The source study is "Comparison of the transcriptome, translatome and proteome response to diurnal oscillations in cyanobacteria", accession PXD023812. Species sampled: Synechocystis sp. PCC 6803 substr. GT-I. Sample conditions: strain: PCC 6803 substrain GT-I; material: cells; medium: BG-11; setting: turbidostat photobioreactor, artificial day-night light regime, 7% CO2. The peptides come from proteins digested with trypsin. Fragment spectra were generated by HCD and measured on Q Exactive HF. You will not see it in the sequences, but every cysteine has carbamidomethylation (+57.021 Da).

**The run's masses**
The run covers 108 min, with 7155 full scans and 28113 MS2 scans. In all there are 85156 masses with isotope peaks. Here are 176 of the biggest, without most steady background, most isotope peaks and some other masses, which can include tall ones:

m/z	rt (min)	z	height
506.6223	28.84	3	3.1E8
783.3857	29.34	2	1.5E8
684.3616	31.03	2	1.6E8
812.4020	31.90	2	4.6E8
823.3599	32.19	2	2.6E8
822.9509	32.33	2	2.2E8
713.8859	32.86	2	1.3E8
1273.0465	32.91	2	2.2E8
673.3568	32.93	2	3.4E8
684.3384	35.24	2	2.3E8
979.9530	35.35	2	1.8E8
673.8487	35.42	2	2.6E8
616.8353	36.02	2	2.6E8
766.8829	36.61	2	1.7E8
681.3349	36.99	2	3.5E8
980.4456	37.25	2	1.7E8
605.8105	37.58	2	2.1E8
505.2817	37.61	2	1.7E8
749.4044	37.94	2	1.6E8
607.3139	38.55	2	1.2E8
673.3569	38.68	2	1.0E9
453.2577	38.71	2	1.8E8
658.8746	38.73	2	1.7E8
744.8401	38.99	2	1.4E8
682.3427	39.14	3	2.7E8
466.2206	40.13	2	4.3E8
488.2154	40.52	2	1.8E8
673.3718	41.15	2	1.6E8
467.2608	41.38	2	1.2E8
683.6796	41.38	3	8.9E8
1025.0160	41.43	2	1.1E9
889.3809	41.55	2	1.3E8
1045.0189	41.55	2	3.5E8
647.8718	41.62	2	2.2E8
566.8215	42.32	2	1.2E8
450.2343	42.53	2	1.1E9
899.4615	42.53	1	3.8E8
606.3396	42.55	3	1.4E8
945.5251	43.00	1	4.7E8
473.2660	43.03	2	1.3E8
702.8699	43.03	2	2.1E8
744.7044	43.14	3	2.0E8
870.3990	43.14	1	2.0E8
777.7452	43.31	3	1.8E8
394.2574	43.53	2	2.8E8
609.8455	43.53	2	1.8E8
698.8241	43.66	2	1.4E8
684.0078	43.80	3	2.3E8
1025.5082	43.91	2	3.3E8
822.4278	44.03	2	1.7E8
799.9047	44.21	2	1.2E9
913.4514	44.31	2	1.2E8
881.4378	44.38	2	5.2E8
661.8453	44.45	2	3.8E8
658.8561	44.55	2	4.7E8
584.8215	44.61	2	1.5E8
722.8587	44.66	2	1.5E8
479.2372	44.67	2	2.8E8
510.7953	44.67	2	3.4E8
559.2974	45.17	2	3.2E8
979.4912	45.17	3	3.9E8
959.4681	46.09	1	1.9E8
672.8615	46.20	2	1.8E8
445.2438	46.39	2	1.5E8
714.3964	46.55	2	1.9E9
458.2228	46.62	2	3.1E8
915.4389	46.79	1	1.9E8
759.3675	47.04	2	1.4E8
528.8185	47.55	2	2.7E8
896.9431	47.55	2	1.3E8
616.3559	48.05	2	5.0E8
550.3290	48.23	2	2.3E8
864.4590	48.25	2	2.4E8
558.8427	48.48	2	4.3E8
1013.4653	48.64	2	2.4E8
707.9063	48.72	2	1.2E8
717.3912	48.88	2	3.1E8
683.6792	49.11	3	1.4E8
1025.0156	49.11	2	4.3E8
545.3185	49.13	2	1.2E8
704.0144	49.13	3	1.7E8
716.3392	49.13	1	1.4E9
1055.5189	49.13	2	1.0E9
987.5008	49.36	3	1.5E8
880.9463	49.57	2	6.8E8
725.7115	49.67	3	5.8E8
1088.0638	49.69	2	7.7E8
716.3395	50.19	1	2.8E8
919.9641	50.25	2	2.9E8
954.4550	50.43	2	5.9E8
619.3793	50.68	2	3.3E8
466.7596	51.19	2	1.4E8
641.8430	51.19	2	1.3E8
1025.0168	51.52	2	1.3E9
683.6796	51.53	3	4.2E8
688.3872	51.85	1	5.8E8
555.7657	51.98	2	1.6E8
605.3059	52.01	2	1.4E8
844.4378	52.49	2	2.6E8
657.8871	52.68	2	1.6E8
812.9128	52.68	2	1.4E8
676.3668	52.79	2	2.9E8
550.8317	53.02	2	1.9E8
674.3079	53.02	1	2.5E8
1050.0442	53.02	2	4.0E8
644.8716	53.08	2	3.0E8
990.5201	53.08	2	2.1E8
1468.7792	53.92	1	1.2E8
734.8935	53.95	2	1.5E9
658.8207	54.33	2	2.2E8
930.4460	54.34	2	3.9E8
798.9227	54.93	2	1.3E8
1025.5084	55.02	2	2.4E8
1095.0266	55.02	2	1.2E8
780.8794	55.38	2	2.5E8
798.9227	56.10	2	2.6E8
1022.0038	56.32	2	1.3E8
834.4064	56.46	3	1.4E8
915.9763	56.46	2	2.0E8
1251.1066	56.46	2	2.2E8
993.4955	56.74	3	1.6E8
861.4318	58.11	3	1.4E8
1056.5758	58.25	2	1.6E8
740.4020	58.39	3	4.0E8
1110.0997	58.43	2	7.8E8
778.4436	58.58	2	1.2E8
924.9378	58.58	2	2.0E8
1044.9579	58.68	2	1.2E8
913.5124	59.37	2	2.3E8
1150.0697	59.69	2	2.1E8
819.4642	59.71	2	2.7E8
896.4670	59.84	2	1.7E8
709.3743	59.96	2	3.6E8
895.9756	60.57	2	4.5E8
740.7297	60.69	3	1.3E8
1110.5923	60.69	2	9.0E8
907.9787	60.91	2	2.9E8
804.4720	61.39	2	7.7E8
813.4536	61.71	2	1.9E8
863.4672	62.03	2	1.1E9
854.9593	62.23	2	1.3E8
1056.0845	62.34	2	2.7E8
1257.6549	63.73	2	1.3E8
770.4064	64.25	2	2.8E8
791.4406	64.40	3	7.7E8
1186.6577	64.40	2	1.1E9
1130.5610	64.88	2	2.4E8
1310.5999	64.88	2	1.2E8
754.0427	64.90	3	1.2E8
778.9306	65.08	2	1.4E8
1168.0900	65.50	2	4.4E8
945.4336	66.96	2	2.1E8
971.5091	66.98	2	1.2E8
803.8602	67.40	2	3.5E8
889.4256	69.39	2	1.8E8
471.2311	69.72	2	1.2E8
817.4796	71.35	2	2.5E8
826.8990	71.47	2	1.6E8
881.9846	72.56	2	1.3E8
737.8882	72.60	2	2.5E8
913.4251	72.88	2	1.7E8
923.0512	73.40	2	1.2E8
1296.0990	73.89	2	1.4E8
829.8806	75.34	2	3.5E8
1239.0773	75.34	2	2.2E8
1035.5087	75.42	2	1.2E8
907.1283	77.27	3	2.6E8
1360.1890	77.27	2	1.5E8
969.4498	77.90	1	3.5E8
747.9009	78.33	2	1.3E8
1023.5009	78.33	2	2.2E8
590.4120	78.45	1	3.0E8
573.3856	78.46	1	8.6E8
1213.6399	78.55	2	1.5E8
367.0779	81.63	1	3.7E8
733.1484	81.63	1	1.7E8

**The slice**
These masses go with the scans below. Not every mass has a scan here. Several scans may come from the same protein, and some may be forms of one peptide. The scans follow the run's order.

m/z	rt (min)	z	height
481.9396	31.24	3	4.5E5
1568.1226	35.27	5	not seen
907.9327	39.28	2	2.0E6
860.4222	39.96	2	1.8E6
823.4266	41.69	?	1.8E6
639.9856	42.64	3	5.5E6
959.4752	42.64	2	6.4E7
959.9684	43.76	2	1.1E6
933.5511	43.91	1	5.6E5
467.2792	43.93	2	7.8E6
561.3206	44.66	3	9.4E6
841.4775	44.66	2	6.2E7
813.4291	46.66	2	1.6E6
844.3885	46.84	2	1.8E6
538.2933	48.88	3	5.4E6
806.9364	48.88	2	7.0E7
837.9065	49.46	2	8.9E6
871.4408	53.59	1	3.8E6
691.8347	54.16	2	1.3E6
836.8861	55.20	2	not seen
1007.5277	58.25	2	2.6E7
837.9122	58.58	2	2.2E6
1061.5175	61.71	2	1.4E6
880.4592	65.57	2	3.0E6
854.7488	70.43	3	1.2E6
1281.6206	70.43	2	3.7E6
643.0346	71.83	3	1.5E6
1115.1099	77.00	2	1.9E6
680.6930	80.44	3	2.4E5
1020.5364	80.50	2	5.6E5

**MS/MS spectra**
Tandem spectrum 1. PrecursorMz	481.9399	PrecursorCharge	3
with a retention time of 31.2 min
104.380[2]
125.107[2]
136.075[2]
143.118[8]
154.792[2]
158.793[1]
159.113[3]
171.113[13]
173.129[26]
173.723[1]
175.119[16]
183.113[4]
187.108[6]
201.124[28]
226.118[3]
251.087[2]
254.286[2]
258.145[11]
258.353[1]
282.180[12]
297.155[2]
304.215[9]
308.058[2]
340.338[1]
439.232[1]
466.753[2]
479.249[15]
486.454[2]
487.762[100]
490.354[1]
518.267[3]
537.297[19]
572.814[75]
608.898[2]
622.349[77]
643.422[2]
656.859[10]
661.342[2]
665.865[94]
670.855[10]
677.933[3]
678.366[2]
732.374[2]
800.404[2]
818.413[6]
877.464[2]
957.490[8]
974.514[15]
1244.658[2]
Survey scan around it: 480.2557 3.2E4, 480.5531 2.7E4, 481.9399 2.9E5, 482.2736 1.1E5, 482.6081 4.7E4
Peak identities: y8(2+) = 487.762, y12(2+) = 665.865, y11(2+) = 622.349, y10(2+) = 572.814, b2 = 201.124, a2 = 173.129, y9(2+) = 537.297, y1 = 175.119, y8 = 974.514, y8-NH3(2+) = 479.249, int(VA) = 171.113, b3-H2O = 282.180, int(SVA) = 258.145, y12-H2O(2+) = 656.859, y8-NH3 = 957.490, int(VA-CO) = 143.118, int(SV) = 187.108, b2-H2O = 183.113, int(SV-CO) = 159.113, int(PQ) = 226.118, imm Y = 136.075, y5 = 678.366, y7 = 877.464, y6-NH3 = 732.374, y5-NH3 = 661.342, int(PQA) = 297.155, y7(2+) = 439.232
Proposed peptide: LSVAVPQASPYRR
Certainty: confident, 99%
Source protein: ATP phosphoribosyltransferase (hisG, Q55503)

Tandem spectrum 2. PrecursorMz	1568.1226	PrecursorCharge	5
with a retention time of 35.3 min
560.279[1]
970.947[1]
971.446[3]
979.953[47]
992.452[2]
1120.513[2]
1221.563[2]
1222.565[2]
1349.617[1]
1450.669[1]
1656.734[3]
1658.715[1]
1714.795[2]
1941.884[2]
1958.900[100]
Peak identities: nothing assigned
Proposed peptide: no peptide assigned

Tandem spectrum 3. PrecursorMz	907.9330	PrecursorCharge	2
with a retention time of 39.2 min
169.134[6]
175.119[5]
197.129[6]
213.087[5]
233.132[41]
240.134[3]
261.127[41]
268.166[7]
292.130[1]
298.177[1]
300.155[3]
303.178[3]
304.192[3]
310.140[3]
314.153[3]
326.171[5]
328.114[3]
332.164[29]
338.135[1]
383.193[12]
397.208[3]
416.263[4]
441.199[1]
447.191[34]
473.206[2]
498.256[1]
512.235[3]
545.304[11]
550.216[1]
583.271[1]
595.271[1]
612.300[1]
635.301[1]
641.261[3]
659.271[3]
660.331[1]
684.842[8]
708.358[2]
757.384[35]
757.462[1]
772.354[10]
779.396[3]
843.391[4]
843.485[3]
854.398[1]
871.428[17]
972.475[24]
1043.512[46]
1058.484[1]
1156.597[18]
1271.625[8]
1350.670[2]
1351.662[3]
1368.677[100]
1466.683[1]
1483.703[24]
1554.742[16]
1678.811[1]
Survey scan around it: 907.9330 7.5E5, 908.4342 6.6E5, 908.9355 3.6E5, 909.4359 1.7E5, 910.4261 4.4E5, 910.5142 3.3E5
Peak identities: y12 = 1368.677, y9 = 1043.512, a2 = 233.132, b2 = 261.127, y6 = 757.384, b4 = 447.191, b3 = 332.164, y8 = 972.475, y13 = 1483.703, y10 = 1156.597, y7 = 871.428, y14 = 1554.742, b4-CH4SO = 383.193, y4 = 545.304, b7 = 772.354, y11 = 1271.625, y12(2+) = 684.842, b3-CH4SO = 268.166, b2-CH4SO = 197.129, y1 = 175.119, int(PDI) = 326.171, int(DP) = 213.087, y3 = 416.263, b8 = 843.391, y12-NH3 = 1351.662, int(LADP) = 397.208, int(LAD) = 300.155, b8-CH4SO = 779.396, int(DPD) = 328.114, b6-H2O = 641.261, b6 = 659.271, y2 = 303.178, b3-H2O = 314.153, y12-H2O = 1350.670, b7-CH4SO = 708.358, y13-NH3 = 1466.683, b6-CH4SO = 595.271, int(DPDI) = 441.199, y5 = 660.331, int(PDELQ) = 583.271, int(PDIATN) = 612.300, int(PDIAT) = 498.256, y7-NH3 = 854.398, b10 = 1058.484
Proposed peptide: M(ox)LADPDIATNPDELQR
Certainty: confident, 99%
Source protein: Peptide chain release factor 1 (prfA, P74707)

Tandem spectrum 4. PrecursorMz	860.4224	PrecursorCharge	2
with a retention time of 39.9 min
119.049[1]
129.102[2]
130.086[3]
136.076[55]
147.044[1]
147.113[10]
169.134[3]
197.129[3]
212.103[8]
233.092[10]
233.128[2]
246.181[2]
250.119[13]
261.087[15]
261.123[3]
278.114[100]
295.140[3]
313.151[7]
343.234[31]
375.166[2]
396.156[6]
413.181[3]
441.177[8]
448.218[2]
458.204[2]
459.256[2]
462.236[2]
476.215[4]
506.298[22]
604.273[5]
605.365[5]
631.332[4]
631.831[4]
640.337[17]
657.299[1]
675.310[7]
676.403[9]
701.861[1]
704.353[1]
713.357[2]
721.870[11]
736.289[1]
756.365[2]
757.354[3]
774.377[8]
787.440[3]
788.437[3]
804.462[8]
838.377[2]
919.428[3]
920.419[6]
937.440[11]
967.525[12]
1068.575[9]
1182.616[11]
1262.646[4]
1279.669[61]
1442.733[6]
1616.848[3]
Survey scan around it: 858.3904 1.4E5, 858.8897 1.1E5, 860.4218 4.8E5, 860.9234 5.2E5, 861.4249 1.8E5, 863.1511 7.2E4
Peak identities: b2 = 278.114, y11 = 1279.669, imm Y = 136.076, y3 = 343.234, y4 = 506.298, y11(2+) = 640.337, b2-NH3 = 261.087, a2 = 250.119, y8 = 967.525, y10 = 1182.616, y12(2+) = 721.870, y1 = 147.113, y6 = 676.403, y9 = 1068.575, b3 = 441.177, int(PN) = 212.103, y7 = 804.462, int(PNTYQA) = 675.310, int(PNT) = 313.151, y12 = 1442.733, int(PNTYQ) = 604.273, y5 = 605.365, int(YPNT) = 476.215, y11-H2O(2+) = 631.332, y11-NH3(2+) = 631.831, y11-NH3 = 1262.646, int(PV) = 197.129, y1-NH3 = 130.086, int(YP) = 261.123, int(PNT-H2O) = 295.140, int(PV-CO) = 169.134, a3 = 413.181, y7-NH3 M+1 = 788.437, y7-NH3 = 787.440, int(NYP) = 375.166, int(YP-CO) = 233.128, y1-H2O = 129.102, y12-NH3(2+) = 713.357, y2 = 246.181, int(YQAV) = 462.236, b6-NH3 = 736.289
Proposed peptide: YNYPNTYQAVYPVK
Certainty: confident, 99%
Source protein: Biosynthetic arginine decarboxylase 2 (speA2, P72587)

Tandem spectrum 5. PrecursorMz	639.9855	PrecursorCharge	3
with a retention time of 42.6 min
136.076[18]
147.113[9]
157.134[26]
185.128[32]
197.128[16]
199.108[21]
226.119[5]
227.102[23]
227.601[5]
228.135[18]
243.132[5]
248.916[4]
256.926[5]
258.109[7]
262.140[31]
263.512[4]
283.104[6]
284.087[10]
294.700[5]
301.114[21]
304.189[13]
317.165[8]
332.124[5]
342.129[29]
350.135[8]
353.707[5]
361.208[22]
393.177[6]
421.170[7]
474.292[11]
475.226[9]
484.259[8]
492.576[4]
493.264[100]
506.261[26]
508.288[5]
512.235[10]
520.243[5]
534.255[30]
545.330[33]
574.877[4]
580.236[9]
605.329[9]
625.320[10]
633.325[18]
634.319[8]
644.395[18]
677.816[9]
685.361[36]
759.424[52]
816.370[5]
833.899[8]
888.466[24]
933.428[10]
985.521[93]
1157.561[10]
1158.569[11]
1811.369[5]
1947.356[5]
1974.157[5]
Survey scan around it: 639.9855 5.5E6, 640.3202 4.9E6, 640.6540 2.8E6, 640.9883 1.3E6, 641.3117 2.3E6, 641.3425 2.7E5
Peak identities: y9(2+) = 493.264, y9 = 985.521, y7 = 759.424, y5 = 545.330, b2 = 185.128, y2 = 262.140, b5 = 534.255, int(DPE) = 342.129, a5 = 506.261, a2 = 157.134, y8 = 888.466, int(PE) = 227.102, y3 = 361.208, int(QGD) = 301.114, int(PE-CO) = 199.108, int(VQ) = 228.135, y6 = 644.395, imm Y = 136.076, b6 = 633.325, y11 M+1 = 1158.569, y4 = 474.292, int(PEDVAI) = 625.320, int(PEDVA) = 512.235, b9 = 933.428, y11 = 1157.561, y1 = 147.113, a6 = 605.329, int(EGY) = 350.135, y9-H2O(2+) = 484.259, int(AEGY) = 421.170, int(AEG) = 258.109, int(EGY-H2O) = 332.124
Proposed peptide: LAEGYVQGDPEDVAIVDK
Certainty: confident, 99%
Source protein: Sll1762 protein (sll1762, P73643)

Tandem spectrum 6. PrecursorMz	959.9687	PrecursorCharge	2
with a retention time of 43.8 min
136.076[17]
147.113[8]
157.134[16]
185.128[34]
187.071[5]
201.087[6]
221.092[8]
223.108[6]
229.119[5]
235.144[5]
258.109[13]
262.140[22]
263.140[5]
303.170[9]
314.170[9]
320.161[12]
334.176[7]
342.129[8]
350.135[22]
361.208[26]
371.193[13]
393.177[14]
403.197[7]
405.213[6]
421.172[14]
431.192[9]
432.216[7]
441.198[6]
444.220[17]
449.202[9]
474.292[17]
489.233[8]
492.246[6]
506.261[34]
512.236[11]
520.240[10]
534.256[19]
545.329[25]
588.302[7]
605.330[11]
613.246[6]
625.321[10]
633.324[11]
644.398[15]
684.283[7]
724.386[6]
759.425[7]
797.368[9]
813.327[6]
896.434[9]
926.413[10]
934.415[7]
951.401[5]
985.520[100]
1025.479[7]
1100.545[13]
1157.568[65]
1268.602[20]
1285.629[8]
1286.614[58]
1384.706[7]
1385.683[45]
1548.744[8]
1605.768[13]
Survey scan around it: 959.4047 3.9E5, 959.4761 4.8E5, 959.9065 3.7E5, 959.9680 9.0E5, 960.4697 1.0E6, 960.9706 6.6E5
Relative to scan 5, this peptide measures about 0.99 Da heavier. The peaks in common include scan 5's y2, y3, y4, y5, y6, y7, y9 and y11. Shifted by that mass: that scan's b9 to 934.415.
Peak identities: y9 = 985.520, y11 = 1157.568, y12 = 1286.614, y13 = 1385.683, a5 = 506.261, b2 = 185.128, y3 = 361.208, y5 = 545.329, y2 = 262.140, int(EGY) = 350.135, y12-H2O = 1268.602, b5 = 534.256, imm Y = 136.076, y4 = 474.292, a2 = 157.134, y6 = 644.398, int(AEGY) = 421.172, b4 = 371.193, y10 = 1100.545, y15 = 1605.768, int(AEG) = 258.109, int(GYV) = 320.161, b6 = 633.324, int(PEDVA) = 512.236, a6 = 605.330, int(PEDVAI) = 625.321, b3 = 314.170, int(EGYV) = 449.202, int(GY) = 221.092, y14 = 1548.744, y1 = 147.113, int(DPE) = 342.129, y7 = 759.425, b9 = 934.415, int(AE) = 201.087, int(PEDV) = 441.198, int(YV) = 263.140, int(YV-CO) = 235.144, int(EG) = 187.071, int(VQ(deam)) = 229.119
Proposed peptide: LAEGYVQ(deam)GDPEDVAIVDK
Certainty: confident, 99%
Source protein: Sll1762 protein (sll1762, P73643)

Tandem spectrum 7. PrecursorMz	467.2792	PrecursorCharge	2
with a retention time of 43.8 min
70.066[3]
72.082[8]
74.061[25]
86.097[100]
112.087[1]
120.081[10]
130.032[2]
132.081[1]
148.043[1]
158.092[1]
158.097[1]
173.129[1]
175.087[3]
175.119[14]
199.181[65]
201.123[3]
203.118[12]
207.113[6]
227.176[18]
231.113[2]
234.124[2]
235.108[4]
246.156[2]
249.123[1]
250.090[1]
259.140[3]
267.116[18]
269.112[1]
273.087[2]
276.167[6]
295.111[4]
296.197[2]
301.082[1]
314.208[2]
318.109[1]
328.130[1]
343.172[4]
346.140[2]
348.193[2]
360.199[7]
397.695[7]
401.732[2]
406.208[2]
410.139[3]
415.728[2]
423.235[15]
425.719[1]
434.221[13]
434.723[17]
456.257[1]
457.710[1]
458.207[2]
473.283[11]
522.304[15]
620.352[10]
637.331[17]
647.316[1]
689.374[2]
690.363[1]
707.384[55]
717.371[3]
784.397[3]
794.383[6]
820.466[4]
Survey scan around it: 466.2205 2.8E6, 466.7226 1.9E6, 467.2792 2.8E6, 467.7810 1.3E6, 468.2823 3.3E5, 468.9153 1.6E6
Peak identities: imm L/I = 86.097, a2 = 199.181, y6 = 707.384, b2 = 227.176, y1 = 175.119, y4 = 473.283, y5 = 620.352, imm F = 120.081, y3 = 360.199, int(SF-CO) = 207.113, y7 = 820.466, y3-NH3 = 343.172, int(SF) = 235.108, int(LS) = 201.123, b3-H2O = 296.197, b3 = 314.208, int(LSF) = 348.193, y2 = 246.156, y7-H2O(2+) = 401.732, y6-H2O = 689.374, y1-NH3 = 158.092, imm R-NH3 = 112.087, y4-NH3 = 456.257, y6-NH3 = 690.363, int(LS-CO) = 173.129
Proposed peptide: LLSFINAR
Certainty: confident, 99%
Source protein: Small ribosomal subunit protein uS15 (rpsO, P72866)
Likely also present: M(ox)FDVFTR, charge 2, m/z 466.22; its peaks: y2 = 276.167, b2 = 295.111, b3 = 410.139, y3 = 423.235, y4 = 522.304, y5 = 637.331, y6 = 784.397

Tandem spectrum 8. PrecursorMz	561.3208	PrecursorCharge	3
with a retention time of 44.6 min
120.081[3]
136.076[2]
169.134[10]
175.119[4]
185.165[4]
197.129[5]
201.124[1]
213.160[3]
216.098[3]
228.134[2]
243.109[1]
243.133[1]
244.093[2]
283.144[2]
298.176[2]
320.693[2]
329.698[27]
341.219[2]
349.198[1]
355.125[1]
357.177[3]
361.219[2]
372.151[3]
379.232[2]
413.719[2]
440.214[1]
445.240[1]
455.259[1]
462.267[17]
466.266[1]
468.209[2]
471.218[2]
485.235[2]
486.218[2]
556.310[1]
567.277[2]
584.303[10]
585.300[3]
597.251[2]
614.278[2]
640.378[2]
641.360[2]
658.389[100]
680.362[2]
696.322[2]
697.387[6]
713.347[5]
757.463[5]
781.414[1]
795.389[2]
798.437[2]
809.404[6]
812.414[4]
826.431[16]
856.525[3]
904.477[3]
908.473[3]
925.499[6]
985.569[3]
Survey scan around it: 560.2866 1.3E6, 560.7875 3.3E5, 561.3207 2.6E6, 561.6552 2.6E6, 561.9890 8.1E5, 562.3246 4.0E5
Peak identities: y6 = 658.389, y6(2+) = 329.698, y4 = 462.267, b7 = 826.431, b5 = 584.303, int(VP-CO) = 169.134, b8 = 925.499, b7-NH3 = 809.404, b6 = 697.387, int(VP) = 197.129, y7 = 757.463, y1 = 175.119, a2 = 185.165, y8 = 856.525, int(QNE) = 372.151, b2 = 213.160, int(NE-CO) = 216.098, int(NEI) = 357.177, y9 = 985.569, b8-NH3 = 908.473, int(NEIE) = 486.218, y6-H2O(2+) = 320.693, y3 = 361.219, int(VQNE) = 471.218, y6-NH3 = 641.360, int(NE) = 244.093, b3 = 341.219, int(QNEI) = 485.235, b5-NH3 = 567.277, b6-NH3 = 680.362, int(PVT) = 298.176, y7(2+) = 379.232, int(VQ) = 228.134, a7 = 798.437, y6-H2O = 640.378, int(EI) = 243.133, int(VT) = 201.124, y4-NH3 = 445.240, a5 = 556.310, b4 = 455.259, int(QN) = 243.109
Proposed peptide: IVQNEIEVVPVTSVR
Certainty: confident, 99%
Source protein: Sll1762 protein (sll1762, P73643)

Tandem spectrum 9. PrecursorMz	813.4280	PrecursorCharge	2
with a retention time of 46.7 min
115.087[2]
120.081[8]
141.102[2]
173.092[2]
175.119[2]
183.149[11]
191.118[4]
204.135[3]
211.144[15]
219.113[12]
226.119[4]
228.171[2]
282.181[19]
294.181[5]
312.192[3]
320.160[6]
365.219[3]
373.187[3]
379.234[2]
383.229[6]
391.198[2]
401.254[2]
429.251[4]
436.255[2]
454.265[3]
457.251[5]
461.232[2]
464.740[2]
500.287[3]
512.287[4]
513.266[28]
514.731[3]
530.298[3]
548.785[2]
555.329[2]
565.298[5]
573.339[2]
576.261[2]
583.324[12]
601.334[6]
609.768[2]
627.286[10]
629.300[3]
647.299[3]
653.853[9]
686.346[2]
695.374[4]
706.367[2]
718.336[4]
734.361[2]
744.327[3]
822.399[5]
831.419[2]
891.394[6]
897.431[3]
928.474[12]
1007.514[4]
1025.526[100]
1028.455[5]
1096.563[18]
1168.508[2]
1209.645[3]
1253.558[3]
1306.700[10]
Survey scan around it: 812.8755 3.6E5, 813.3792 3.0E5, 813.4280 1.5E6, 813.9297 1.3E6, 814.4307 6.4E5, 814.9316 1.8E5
Peak identities: y10 = 1025.526, y10(2+) = 513.266, int(PLA) = 282.181, y11 = 1096.563, int(PL) = 211.144, y9 = 928.474, b2 = 219.113, b6-H2O = 583.324, int(PL-CO) = 183.149, y13 = 1306.700, y13(2+) = 653.853, imm F = 120.081, b6 = 601.334, b3 = 320.160, int(ATPL) = 383.229, int(PPLAAD) = 565.298, int(TPL-H2O) = 294.181, a2 = 191.118, y10-H2O = 1007.514, y14-H2O(2+) = 695.374, y7 = 718.336, b5-H2O = 512.287, y12 = 1209.645, b5 = 530.298, y6 = 647.299, int(TPL) = 312.192, y2 = 204.135, y5 = 576.261, y4 = 461.232, y11(2+) = 548.785, int(PLAP) = 379.234, a6 = 573.339, y8 = 831.419, y9(2+) = 464.740, int(AT) = 173.092
Proposed peptide: FATPLAPPLAADQEGK
Certainty: confident, 99%
Source protein: ATP-dependent dethiobiotin synthetase BioD (bioD, Q55849)

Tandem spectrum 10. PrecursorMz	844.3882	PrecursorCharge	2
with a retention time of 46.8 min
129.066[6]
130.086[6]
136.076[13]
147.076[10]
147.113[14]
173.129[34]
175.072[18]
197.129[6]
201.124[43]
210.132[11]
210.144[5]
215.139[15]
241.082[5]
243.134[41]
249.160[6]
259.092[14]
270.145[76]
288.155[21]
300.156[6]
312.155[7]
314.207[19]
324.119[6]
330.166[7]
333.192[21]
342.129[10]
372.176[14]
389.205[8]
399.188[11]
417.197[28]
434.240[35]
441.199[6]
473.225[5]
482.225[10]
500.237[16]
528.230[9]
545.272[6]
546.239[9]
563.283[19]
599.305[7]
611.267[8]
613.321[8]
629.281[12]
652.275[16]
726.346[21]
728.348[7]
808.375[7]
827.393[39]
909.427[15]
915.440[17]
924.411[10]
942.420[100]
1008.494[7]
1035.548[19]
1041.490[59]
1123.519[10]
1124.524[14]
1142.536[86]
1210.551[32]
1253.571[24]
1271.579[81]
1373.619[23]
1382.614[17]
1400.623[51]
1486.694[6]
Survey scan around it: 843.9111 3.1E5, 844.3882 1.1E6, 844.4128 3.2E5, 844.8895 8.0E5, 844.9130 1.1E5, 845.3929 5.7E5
Peak identities: y7 = 942.420, y9 = 1142.536, y10 = 1271.579, b3-H2O = 270.145, y8 = 1041.490, y11 = 1400.623, int(SL) = 201.124, int(LE) = 243.134, y6 = 827.393, y3 = 434.240, int(SL-CO) = 173.129, b4 = 417.197, y10-H2O = 1253.571, b3 = 288.155, y2 = 333.192, y5 = 726.346, y4 = 563.283, b2 = 175.072, y11-H2O = 1382.614, int(LE-CO) = 215.139, int(EE) = 259.092, int(LEE) = 372.176, y1 = 147.113, y9-H2O = 1124.524, imm Y = 136.076, b6-H2O = 629.281, b4-H2O = 399.188, y7-H2O = 924.411, a2 = 147.076, b5-H2O = 528.230, b5 = 546.239, a4 = 389.205, int(SLE) = 330.166, b7-H2O = 728.348, int(SLE-H2O) = 312.155, y4-H2O = 545.272, y1-NH3 = 130.086, int(EE-H2O) = 241.082, int(LEET) = 473.225
Proposed peptide: SSLEETVDTYETWK
Certainty: confident, 99%
Source protein: Peptide chain release factor 1 (prfA, P74707)

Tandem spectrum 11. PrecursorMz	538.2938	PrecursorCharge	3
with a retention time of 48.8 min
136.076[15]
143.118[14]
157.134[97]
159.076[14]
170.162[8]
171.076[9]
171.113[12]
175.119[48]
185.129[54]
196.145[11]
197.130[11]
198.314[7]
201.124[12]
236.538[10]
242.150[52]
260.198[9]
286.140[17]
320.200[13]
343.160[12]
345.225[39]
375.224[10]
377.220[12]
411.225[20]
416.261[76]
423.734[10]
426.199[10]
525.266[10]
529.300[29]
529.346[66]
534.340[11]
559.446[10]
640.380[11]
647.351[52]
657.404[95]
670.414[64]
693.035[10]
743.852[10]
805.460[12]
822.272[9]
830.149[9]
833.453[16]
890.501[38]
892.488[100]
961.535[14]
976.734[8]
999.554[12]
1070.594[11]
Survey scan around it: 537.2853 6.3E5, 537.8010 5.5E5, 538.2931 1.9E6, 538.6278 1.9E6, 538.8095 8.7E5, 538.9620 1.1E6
Peak identities: y6 = 657.404, y4 = 416.261, y5 = 529.346, int(AVA) = 242.150, y1 = 175.119, y3 = 345.225, int(VDA) = 286.140, b2 = 159.076, y10 = 999.554, int(VAGD) = 343.160, y11 = 1070.594, y6-NH3 = 640.380, b5-H2O = 426.199, b6-H2O = 525.266
Proposed peptide: GTVDAVAGDGIQLAGLR
Certainty: confident, 99%
Source protein: Sll1762 protein (sll1762, P73643)

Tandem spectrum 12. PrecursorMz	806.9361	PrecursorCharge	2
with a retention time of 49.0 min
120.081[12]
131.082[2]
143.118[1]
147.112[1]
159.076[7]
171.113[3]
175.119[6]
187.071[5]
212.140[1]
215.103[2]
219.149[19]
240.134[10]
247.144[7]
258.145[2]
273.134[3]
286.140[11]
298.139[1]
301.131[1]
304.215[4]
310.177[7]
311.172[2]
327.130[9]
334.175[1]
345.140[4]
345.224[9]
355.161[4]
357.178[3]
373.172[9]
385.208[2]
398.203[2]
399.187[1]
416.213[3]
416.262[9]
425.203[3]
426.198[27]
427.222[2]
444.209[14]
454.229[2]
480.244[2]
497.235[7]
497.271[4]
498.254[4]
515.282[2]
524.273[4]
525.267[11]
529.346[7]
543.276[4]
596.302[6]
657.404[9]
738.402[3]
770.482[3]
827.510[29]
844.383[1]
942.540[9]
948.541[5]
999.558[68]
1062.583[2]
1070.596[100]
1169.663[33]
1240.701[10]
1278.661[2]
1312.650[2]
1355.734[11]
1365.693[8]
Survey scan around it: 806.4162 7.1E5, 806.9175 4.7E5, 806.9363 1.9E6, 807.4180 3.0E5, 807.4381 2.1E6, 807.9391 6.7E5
The same neutral mass as scan 11, at another charge and at about the same time. Shared peaks include scan 11's b2, y1, y3, y4, y5, y6, y10 and y11.
Peak identities: y11 = 1070.596, y10 = 999.558, y12 = 1169.663, y8 = 827.510, b5-H2O = 426.198, b5 = 444.209, y14 = 1355.734, int(VDA) = 286.140, b6-H2O = 525.267, b3-H2O = 240.134, y13 = 1240.701, y3 = 345.224, b4 = 373.172, y9 = 942.540, y6 = 657.404, y4 = 416.262, y5 = 529.346, b2 = 159.076, y1 = 175.119, b7-H2O = 596.302, int(DA) = 187.071, b6 = 543.276, b4-H2O = 355.161, int(AV) = 171.113, a5 = 416.213, int(DAVA) = 357.178, y7 = 770.482, int(VDAV) = 385.208, a6 = 515.282, a2 = 131.082, int(VD) = 215.103, b3 = 258.145, int(AV-CO) = 143.118
Proposed peptide: GTVDAVAGDGIQLAGLR
Certainty: confident, 99%
Source protein: Sll1762 protein (sll1762, P73643)

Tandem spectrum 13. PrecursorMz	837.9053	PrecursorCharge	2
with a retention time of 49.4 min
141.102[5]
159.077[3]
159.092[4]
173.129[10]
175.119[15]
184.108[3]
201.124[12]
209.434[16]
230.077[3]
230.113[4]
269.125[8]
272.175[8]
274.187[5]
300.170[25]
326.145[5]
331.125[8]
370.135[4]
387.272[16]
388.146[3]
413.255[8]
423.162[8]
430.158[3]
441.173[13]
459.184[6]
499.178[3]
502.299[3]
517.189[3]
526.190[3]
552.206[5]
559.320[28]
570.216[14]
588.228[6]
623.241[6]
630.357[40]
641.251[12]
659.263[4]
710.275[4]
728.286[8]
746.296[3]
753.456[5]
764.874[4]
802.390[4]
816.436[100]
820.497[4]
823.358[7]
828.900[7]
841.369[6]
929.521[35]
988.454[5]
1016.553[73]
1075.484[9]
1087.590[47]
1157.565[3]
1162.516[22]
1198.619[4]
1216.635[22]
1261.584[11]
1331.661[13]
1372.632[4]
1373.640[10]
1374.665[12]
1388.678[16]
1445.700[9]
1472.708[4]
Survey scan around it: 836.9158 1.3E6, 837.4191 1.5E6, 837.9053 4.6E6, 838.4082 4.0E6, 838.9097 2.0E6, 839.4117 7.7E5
Peak identities: y7 = 816.436, y9 = 1016.553, y10 = 1087.590, y6 = 630.357, y8 = 929.521, y5 = 559.320, int(IW) = 300.170, y11 = 1216.635, y3 = 387.272, y13 = 1388.678, y1 = 175.119, b7-H2O = 570.216, b6-H2O = 441.173, y12 = 1331.661, b8-H2O = 641.251, int(SI) = 201.124, int(SI-CO) = 173.129, y14 = 1445.700, int(IW-CO) = 272.175, int(TGGD) = 331.125, b4-H2O = 269.125, b9-H2O = 728.286, parent-H2O(2+) = 828.900, b10-H2O = 841.369, b6 = 459.184, b7 = 588.228, y2 = 274.187, b5-H2O = 326.145, b3 = 230.113, y15-H2O(2+) = 764.874, y11-H2O = 1198.619, y16(2+) = 802.390, imm W = 159.092, b8 = 659.263, int(GGD) = 230.077, y4 = 502.299, int(GT) = 159.077, b9 = 746.296
Proposed peptide: AGTGGDEASIWAGDLVR
Certainty: confident, 99%
Source protein: Peptide chain release factor 1 (prfA, P74707)

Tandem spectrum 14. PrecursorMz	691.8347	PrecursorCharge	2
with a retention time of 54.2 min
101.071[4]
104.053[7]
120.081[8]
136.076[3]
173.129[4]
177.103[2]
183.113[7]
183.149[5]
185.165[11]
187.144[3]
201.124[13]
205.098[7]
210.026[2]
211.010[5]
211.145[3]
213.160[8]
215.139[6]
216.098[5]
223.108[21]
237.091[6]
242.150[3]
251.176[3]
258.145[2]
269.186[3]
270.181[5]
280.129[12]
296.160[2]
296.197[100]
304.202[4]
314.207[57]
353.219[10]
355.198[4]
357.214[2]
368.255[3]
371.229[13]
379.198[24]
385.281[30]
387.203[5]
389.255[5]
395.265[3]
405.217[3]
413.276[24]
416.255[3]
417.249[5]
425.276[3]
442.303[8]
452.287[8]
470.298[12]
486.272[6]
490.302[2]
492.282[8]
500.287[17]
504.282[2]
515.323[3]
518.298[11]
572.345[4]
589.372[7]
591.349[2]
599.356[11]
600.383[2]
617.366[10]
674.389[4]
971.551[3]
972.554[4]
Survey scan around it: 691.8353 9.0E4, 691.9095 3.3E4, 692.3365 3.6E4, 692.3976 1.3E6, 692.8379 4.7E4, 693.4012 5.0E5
Peak identities: nothing assigned
Proposed peptide: unassigned

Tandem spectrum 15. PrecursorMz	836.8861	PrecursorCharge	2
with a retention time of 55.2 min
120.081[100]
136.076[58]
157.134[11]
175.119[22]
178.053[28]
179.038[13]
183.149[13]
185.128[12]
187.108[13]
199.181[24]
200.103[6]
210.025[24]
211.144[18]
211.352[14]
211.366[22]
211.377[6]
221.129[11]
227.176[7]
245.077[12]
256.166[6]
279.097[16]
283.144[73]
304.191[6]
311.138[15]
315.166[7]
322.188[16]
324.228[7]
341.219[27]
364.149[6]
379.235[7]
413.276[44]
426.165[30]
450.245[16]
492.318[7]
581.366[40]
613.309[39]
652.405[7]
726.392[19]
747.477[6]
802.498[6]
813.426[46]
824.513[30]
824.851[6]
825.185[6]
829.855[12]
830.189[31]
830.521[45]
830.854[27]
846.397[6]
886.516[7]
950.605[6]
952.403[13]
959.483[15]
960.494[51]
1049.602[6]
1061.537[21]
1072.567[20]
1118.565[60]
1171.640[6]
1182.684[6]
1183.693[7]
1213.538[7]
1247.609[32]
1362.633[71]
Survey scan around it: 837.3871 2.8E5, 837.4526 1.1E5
Peak identities: imm F = 120.081, a2 = 283.144, y11 = 1362.633, y9 = 1118.565, imm Y = 136.076, y7 = 960.494, y6 = 813.426, y4 = 613.309, y10 = 1247.609, b3 = 426.165, y1 = 175.119, y8 = 1061.537, y5 = 726.392, int(YD) = 279.097, y2 = 322.188, y3 = 450.245, b2 = 311.138, int(DE) = 245.077
Proposed peptide: FYDEGTFSIYQFR
Certainty: confident, 99%
Source protein: Slr0869 protein (slr0869, P73765)

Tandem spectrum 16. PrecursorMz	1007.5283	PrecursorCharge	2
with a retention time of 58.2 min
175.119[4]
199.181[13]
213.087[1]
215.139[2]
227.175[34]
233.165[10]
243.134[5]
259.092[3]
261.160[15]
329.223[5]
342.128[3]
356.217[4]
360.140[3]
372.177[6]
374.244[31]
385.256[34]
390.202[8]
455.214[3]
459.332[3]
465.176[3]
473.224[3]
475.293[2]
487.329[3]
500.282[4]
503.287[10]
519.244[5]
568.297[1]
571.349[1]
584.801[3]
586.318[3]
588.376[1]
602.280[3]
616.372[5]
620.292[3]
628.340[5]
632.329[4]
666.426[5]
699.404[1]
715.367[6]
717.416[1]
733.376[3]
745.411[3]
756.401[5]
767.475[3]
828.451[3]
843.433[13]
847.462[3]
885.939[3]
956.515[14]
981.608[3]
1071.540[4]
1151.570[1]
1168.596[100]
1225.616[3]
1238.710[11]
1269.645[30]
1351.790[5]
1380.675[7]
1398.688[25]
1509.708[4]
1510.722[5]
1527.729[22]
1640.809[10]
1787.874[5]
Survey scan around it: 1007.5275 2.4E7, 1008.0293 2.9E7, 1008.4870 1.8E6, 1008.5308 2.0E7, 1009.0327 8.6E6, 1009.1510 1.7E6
Peak identities: y10 = 1168.596, y3 = 385.256, b2 = 227.175, b3 = 374.244, y11 = 1269.645, y12 = 1398.688, y13 = 1527.729, int(LF) = 261.160, y8 = 956.515, a2 = 199.181, y7 = 843.433, int(LF-CO) = 233.165, int(LFLE) = 503.287, y14 = 1640.809, int(FLE) = 390.202, y12-H2O = 1380.675, int(LEE) = 372.177, y6 = 756.401, int(LE) = 243.134, int(FLEE) = 519.244, b5 = 616.372, y15 = 1787.874, y13-H2O M+1 = 1510.722, y5 = 628.340, y13-H2O = 1509.708, y1 = 175.119, y4 = 500.282, y9 = 1071.540, a4 = 459.332, b4 = 487.329, int(EET) = 360.140, int(EE) = 259.092, b7-H2O = 828.451, y10(2+) = 584.801, y15-NH3(2+) = 885.939, int(EET-H2O) = 342.128, int(LEET) = 473.224, b6 = 745.411, int(LE-CO) = 215.139, a5 = 588.376, y10-NH3 = 1151.570, a6 = 717.416, int(PD) = 213.087
Proposed peptide: ILFLEETPDLSQQDPIR
Certainty: confident, 99%
Source protein: Bacterial ferritin (bfrA, P24602)

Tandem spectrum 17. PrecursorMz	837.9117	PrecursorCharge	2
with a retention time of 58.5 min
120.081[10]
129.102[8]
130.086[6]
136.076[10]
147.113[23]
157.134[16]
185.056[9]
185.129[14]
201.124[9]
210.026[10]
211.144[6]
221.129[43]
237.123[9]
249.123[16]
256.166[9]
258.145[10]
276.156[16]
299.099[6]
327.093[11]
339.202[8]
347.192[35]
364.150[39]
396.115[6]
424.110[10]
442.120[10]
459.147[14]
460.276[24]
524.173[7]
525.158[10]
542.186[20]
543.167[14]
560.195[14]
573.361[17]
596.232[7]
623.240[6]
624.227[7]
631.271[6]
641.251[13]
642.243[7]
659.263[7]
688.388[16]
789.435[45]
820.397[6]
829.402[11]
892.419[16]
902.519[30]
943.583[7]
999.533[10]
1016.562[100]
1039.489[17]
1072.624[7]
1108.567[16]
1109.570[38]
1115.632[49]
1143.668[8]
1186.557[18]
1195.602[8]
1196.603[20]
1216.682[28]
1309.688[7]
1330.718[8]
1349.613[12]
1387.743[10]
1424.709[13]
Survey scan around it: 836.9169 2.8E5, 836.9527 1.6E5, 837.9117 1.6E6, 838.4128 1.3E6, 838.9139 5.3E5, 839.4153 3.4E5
Peak identities: y9 = 1016.562, y10 = 1115.632, y7 = 789.435, y3 = 347.192, y8 = 902.519, y11 = 1216.682, y4 = 460.276, y1 = 147.113, b6-H2O = 542.186, y5 = 573.361, y6 = 688.388, y2 = 276.156, int(LA-CO) = 157.134, b6-NH3 = 543.167, b6 = 560.195, int(LA) = 185.129, b5 = 459.147, b7-H2O = 641.251, parent-NH3(2+) = 829.402, b4-H2O = 327.093, b5-NH3 = 442.120, y13 = 1387.743, y2-H2O = 258.145, y9-NH3 = 999.533, int(TV) = 201.124, y1-H2O = 129.102, y12 = 1330.718, b7 = 659.263, b7-NH3 = 642.243, y1-NH3 = 130.086, a7 = 631.271
Proposed peptide: DN(deam)GGNTVNLTDLLAEK
Certainty: confident, 98%
Source protein: Slr1260 protein (slr1260, P73800)

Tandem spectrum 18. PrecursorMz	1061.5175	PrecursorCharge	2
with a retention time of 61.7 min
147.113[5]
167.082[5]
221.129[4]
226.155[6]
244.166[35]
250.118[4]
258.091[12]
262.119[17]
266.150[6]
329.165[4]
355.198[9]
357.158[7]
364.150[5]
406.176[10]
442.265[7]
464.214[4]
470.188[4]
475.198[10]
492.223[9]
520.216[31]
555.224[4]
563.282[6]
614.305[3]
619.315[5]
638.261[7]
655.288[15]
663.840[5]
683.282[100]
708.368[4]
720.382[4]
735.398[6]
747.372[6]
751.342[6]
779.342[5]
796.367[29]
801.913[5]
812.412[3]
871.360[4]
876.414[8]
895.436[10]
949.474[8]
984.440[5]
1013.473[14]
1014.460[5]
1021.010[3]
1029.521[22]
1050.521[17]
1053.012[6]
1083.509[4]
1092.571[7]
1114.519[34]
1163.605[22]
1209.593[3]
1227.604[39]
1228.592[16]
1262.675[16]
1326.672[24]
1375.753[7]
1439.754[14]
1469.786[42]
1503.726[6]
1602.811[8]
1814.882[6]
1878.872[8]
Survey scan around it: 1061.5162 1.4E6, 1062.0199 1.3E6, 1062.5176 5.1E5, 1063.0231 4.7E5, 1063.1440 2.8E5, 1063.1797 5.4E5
Peak identities: b5 = 683.282, y10 = 1227.604, y2 = 244.166, y9 = 1114.519, b4 = 520.216, b6 = 796.367, y11 = 1326.672, y10-CH4SO = 1163.605, parent-CH4SO(2+) = 1029.521, int(FN) = 262.119, y9-CH4SO = 1050.521, y11-CH4SO = 1262.675, a5 = 655.288, y12 = 1439.754, y8 = 1013.473, b7 = 895.436, b3 = 406.176, a4 = 492.223, y3-H2O = 355.198, y8-CH4SO = 949.474, b15 = 1878.872, y7 = 876.414, y12-CH4SO = 1375.753, parent-NH3(2+) = 1053.012, y2-H2O = 226.155, y6 = 747.372, b12 = 1503.726, b15-CH4SO = 1814.882, b6-NH3 = 779.342, y5 = 619.315, y1 = 147.113, y11(2+) = 663.840, y12(2+) = 720.382, y10(2+) = 614.305, y7-CH4SO = 812.412, y10-H2O = 1209.593
Proposed peptide: (pyro)-QFFNYLVITHEQVM(ox)EPK
Certainty: confident, 99%
Source protein: Sll1762 protein (sll1762, P73643)

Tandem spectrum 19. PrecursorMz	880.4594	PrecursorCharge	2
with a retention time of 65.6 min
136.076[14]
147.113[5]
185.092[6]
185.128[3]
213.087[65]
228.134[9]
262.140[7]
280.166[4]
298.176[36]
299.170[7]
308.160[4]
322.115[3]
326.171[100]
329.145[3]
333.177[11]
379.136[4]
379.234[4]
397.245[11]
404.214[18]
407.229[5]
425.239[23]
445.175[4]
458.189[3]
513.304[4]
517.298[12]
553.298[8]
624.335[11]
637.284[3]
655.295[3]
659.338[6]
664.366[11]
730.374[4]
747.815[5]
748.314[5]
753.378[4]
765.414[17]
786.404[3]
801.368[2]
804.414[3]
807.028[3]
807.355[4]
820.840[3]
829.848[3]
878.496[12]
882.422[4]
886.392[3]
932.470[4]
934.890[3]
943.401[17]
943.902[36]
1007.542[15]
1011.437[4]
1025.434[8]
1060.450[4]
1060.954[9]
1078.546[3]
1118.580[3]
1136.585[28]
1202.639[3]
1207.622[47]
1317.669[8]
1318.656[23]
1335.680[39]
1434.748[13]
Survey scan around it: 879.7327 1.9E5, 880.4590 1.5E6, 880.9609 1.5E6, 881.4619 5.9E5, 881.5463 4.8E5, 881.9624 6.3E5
Peak identities: b3 = 326.171, b2 = 213.087, y11 = 1207.622, y12 = 1335.680, a3 = 298.176, y10 = 1136.585, y12-NH3 = 1318.656, b4 = 425.239, y4 = 404.214, y7 = 765.414, y9 = 1007.542, y13 = 1434.748, y8 = 878.496, y5 = 517.298, a4 = 397.245, y6 = 664.366, y3 = 333.177, b6 = 624.335, int(VQ) = 228.134, b5 = 553.298, y12-H2O = 1317.669, int(VQA) = 299.170, y2 = 262.140, y12-H2O(2+) = 659.338, a2 = 185.092, b4-H2O = 407.229, y1 = 147.113, b3-H2O = 308.160, b8 = 882.422, b7 = 753.378, int(QAE) = 329.145, b10-H2O = 1078.546, int(QAEE) = 458.189, y10-H2O = 1118.580, int(LA) = 185.128
Proposed peptide: (+26)-EGLVQAEELTFLAADK
Certainty: probable, 90%
Source protein: Fluorescence recovery protein (frp, P74103)

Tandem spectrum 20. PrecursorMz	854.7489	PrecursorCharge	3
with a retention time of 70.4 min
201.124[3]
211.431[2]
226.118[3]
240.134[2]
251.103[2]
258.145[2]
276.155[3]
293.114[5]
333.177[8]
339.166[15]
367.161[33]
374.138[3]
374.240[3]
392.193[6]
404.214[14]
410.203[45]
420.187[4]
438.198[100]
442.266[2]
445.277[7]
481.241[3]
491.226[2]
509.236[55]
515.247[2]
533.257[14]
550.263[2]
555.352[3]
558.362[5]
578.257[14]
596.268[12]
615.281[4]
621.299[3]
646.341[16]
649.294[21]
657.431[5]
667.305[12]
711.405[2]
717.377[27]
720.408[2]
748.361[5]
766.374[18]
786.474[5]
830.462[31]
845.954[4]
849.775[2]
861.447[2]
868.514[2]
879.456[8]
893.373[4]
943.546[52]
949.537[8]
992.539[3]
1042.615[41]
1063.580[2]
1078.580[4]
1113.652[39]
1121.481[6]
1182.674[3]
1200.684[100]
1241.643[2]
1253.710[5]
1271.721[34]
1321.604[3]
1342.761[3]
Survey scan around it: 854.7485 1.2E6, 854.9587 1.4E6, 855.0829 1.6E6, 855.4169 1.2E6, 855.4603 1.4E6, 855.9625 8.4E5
Peak identities: y8 = 949.537, y4 = 445.277, y5 = 558.362, y7 = 786.474, y6 = 657.431, y9 = 1078.580, b11 = 1321.604, y3 = 374.240, b2 = 201.124, y10 = 1241.643
Proposed peptide: TVPEM(ox)LQYDLDYEYEVIANLK
Certainty: probable, 90%
Source protein: Bacterial ferritin (bfrA, P24602)

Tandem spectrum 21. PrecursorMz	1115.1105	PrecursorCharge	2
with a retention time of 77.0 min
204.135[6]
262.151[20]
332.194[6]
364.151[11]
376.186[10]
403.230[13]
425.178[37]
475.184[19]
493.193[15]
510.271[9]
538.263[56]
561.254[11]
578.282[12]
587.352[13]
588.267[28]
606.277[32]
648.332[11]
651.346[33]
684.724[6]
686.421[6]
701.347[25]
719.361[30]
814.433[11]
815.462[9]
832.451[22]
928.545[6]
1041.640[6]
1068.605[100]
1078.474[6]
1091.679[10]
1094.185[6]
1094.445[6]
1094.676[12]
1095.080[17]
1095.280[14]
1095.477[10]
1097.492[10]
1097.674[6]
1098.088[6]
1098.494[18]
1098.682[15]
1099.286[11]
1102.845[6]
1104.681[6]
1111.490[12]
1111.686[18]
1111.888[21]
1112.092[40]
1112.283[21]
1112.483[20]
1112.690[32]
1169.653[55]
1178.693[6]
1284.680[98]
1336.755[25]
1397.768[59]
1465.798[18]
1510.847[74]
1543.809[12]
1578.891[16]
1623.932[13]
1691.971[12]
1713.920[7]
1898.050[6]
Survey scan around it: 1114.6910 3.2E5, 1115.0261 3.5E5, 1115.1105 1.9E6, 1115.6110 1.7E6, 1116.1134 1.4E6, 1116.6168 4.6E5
Peak identities: b5 = 538.263, b4 = 425.178, b6 = 651.346, y13 = 1336.755, y14 = 1465.798, y15 = 1578.891, y4 = 403.230, y6 = 587.352, y16 = 1691.971, b14 = 1543.809, a5 = 510.271, y8 = 815.462, b16 = 1713.920, y9 = 928.545, y7 = 686.421, y2 = 204.135, y10 = 1041.640, y3 = 332.194, y11 = 1178.693, b18 = 1898.050
Proposed peptide: (pyro)-QQGQLLLEGTHLLEVALAQGK
Certainty: confident, 99%
Source protein: Uncharacterized tRNA/rRNA methyltransferase slr1673 (slr1673, P74261)

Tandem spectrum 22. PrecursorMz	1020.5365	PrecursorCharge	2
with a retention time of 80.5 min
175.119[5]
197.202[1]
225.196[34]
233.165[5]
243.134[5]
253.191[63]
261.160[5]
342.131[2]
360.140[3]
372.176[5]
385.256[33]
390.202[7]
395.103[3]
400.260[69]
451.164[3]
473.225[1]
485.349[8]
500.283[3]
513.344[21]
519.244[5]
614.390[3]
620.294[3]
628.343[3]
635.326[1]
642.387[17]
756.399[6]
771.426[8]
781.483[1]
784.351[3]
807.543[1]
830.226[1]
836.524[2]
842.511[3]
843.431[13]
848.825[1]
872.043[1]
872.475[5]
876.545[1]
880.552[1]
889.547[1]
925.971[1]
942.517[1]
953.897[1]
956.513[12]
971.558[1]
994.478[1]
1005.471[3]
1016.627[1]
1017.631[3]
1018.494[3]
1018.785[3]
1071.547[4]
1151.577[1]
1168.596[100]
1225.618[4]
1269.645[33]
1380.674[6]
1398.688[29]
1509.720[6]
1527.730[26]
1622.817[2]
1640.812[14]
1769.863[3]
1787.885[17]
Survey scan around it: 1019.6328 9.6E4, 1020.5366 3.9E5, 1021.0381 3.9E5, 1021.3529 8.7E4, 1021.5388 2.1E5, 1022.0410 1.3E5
Against scan 16, this peptide measures about 26.02 Da heavier. The peaks in common include scan 16's y8, y9, y10, y11, y12, y13, y14 and y15. Shifted by that mass: scan 16's b2 to 253.191, b3 to 400.260, b4 to 513.344, b5 to 642.387, b6 to 771.426.
Peak identities: y10 = 1168.596, b3 = 400.260, b2 = 253.191, a2 = 225.196, y11 = 1269.645, y3 = 385.256, y12 = 1398.688, y13 = 1527.730, b4 = 513.344, y15 = 1787.885, b5 = 642.387, y14 = 1640.812, y7 = 843.431, y8 = 956.513, a4 = 485.349, b6 = 771.426, int(FLE) = 390.202, y6 = 756.399, y13-H2O = 1509.720, y12-H2O = 1380.674, int(FLEE) = 519.244, int(LEE) = 372.176, int(LF-CO) = 233.165, b7 = 872.475, y1 = 175.119, int(LF) = 261.160, int(LE) = 243.134, y9 = 1071.547, y4 = 500.283, int(EET) = 360.140, y15-H2O = 1769.863, a5 = 614.390, y5 = 628.343, int(EET-H2O) = 342.131, y14-H2O = 1622.817, y10-NH3 = 1151.577, int(LEET) = 473.225, y11(2+) = 635.326
Proposed peptide: (+26)-ILFLEETPDLSQQDPIR
Certainty: probable, 90%
Source protein: Bacterial ferritin (bfrA, P24602)

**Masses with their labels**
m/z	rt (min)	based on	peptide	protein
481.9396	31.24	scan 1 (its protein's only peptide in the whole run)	LSVAVPQASPYRR	hisG (rests on one peptide)
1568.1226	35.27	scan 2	unknown	-
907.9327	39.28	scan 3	M(ox)LADPDIATNPDELQR	prfA
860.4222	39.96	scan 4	YNYPNTYQAVYPVK	speA2
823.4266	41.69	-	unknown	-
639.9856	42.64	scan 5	LAEGYVQGDPEDVAIVDK	Sll1762 protein (P73643)
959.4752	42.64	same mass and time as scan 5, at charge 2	LAEGYVQGDPEDVAIVDK	Sll1762 protein (P73643)
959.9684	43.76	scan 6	LAEGYVQ(deam)GDPEDVAIVDK	Sll1762 protein (P73643)
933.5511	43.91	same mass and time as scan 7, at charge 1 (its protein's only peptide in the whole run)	LLSFINAR	rpsO (rests on one peptide)
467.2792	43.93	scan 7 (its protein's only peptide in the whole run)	LLSFINAR	rpsO (rests on one peptide)
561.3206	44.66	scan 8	IVQNEIEVVPVTSVR	Sll1762 protein (P73643)
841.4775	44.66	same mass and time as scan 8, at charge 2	IVQNEIEVVPVTSVR	Sll1762 protein (P73643)
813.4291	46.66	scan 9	FATPLAPPLAADQEGK	bioD
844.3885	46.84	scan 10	SSLEETVDTYETWK	prfA
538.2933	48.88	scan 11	GTVDAVAGDGIQLAGLR	Sll1762 protein (P73643)
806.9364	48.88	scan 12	GTVDAVAGDGIQLAGLR	Sll1762 protein (P73643)
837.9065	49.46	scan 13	AGTGGDEASIWAGDLVR	prfA
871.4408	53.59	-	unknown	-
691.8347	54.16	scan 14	unknown	-
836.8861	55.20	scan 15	FYDEGTFSIYQFR	Slr0869 protein (P73765)
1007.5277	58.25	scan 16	ILFLEETPDLSQQDPIR	bfrA
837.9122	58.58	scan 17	DN(deam)GGNTVNLTDLLAEK	Slr1260 protein (P73800)
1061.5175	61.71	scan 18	(pyro)-QFFNYLVITHEQVM(ox)EPK	Sll1762 protein (P73643)
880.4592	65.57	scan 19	(+26)-EGLVQAEELTFLAADK	frp
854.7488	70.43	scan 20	TVPEM(ox)LQYDLDYEYEVIANLK	bfrA
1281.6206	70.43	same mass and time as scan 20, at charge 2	TVPEM(ox)LQYDLDYEYEVIANLK	bfrA
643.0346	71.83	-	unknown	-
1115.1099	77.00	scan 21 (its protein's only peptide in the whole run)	(pyro)-QQGQLLLEGTHLLEVALAQGK	slr1673 (rests on one peptide)
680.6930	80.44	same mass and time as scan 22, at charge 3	(+26)-ILFLEETPDLSQQDPIR	bfrA
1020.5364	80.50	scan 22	(+26)-ILFLEETPDLSQQDPIR	bfrA

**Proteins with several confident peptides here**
- Scans 3, 10 and 13: 3 peptides of Peptide chain release factor 1 (prfA, P74707). These scans cover residues 23-38, 44-57 and 122-138 of its 365 residues.
- Scans 5, 6, 8, 11, 12 and 18: 4 peptides of Sll1762 protein (sll1762, P73643). These scans cover residues 247-261, 270-286, 329-346 and 363-379 of its 382 residues.
- Scans 16, 20 and 22: 2 peptides of Bacterial ferritin (bfrA, P24602). These scans cover residues 62-78 and 82-102 of its 156 residues.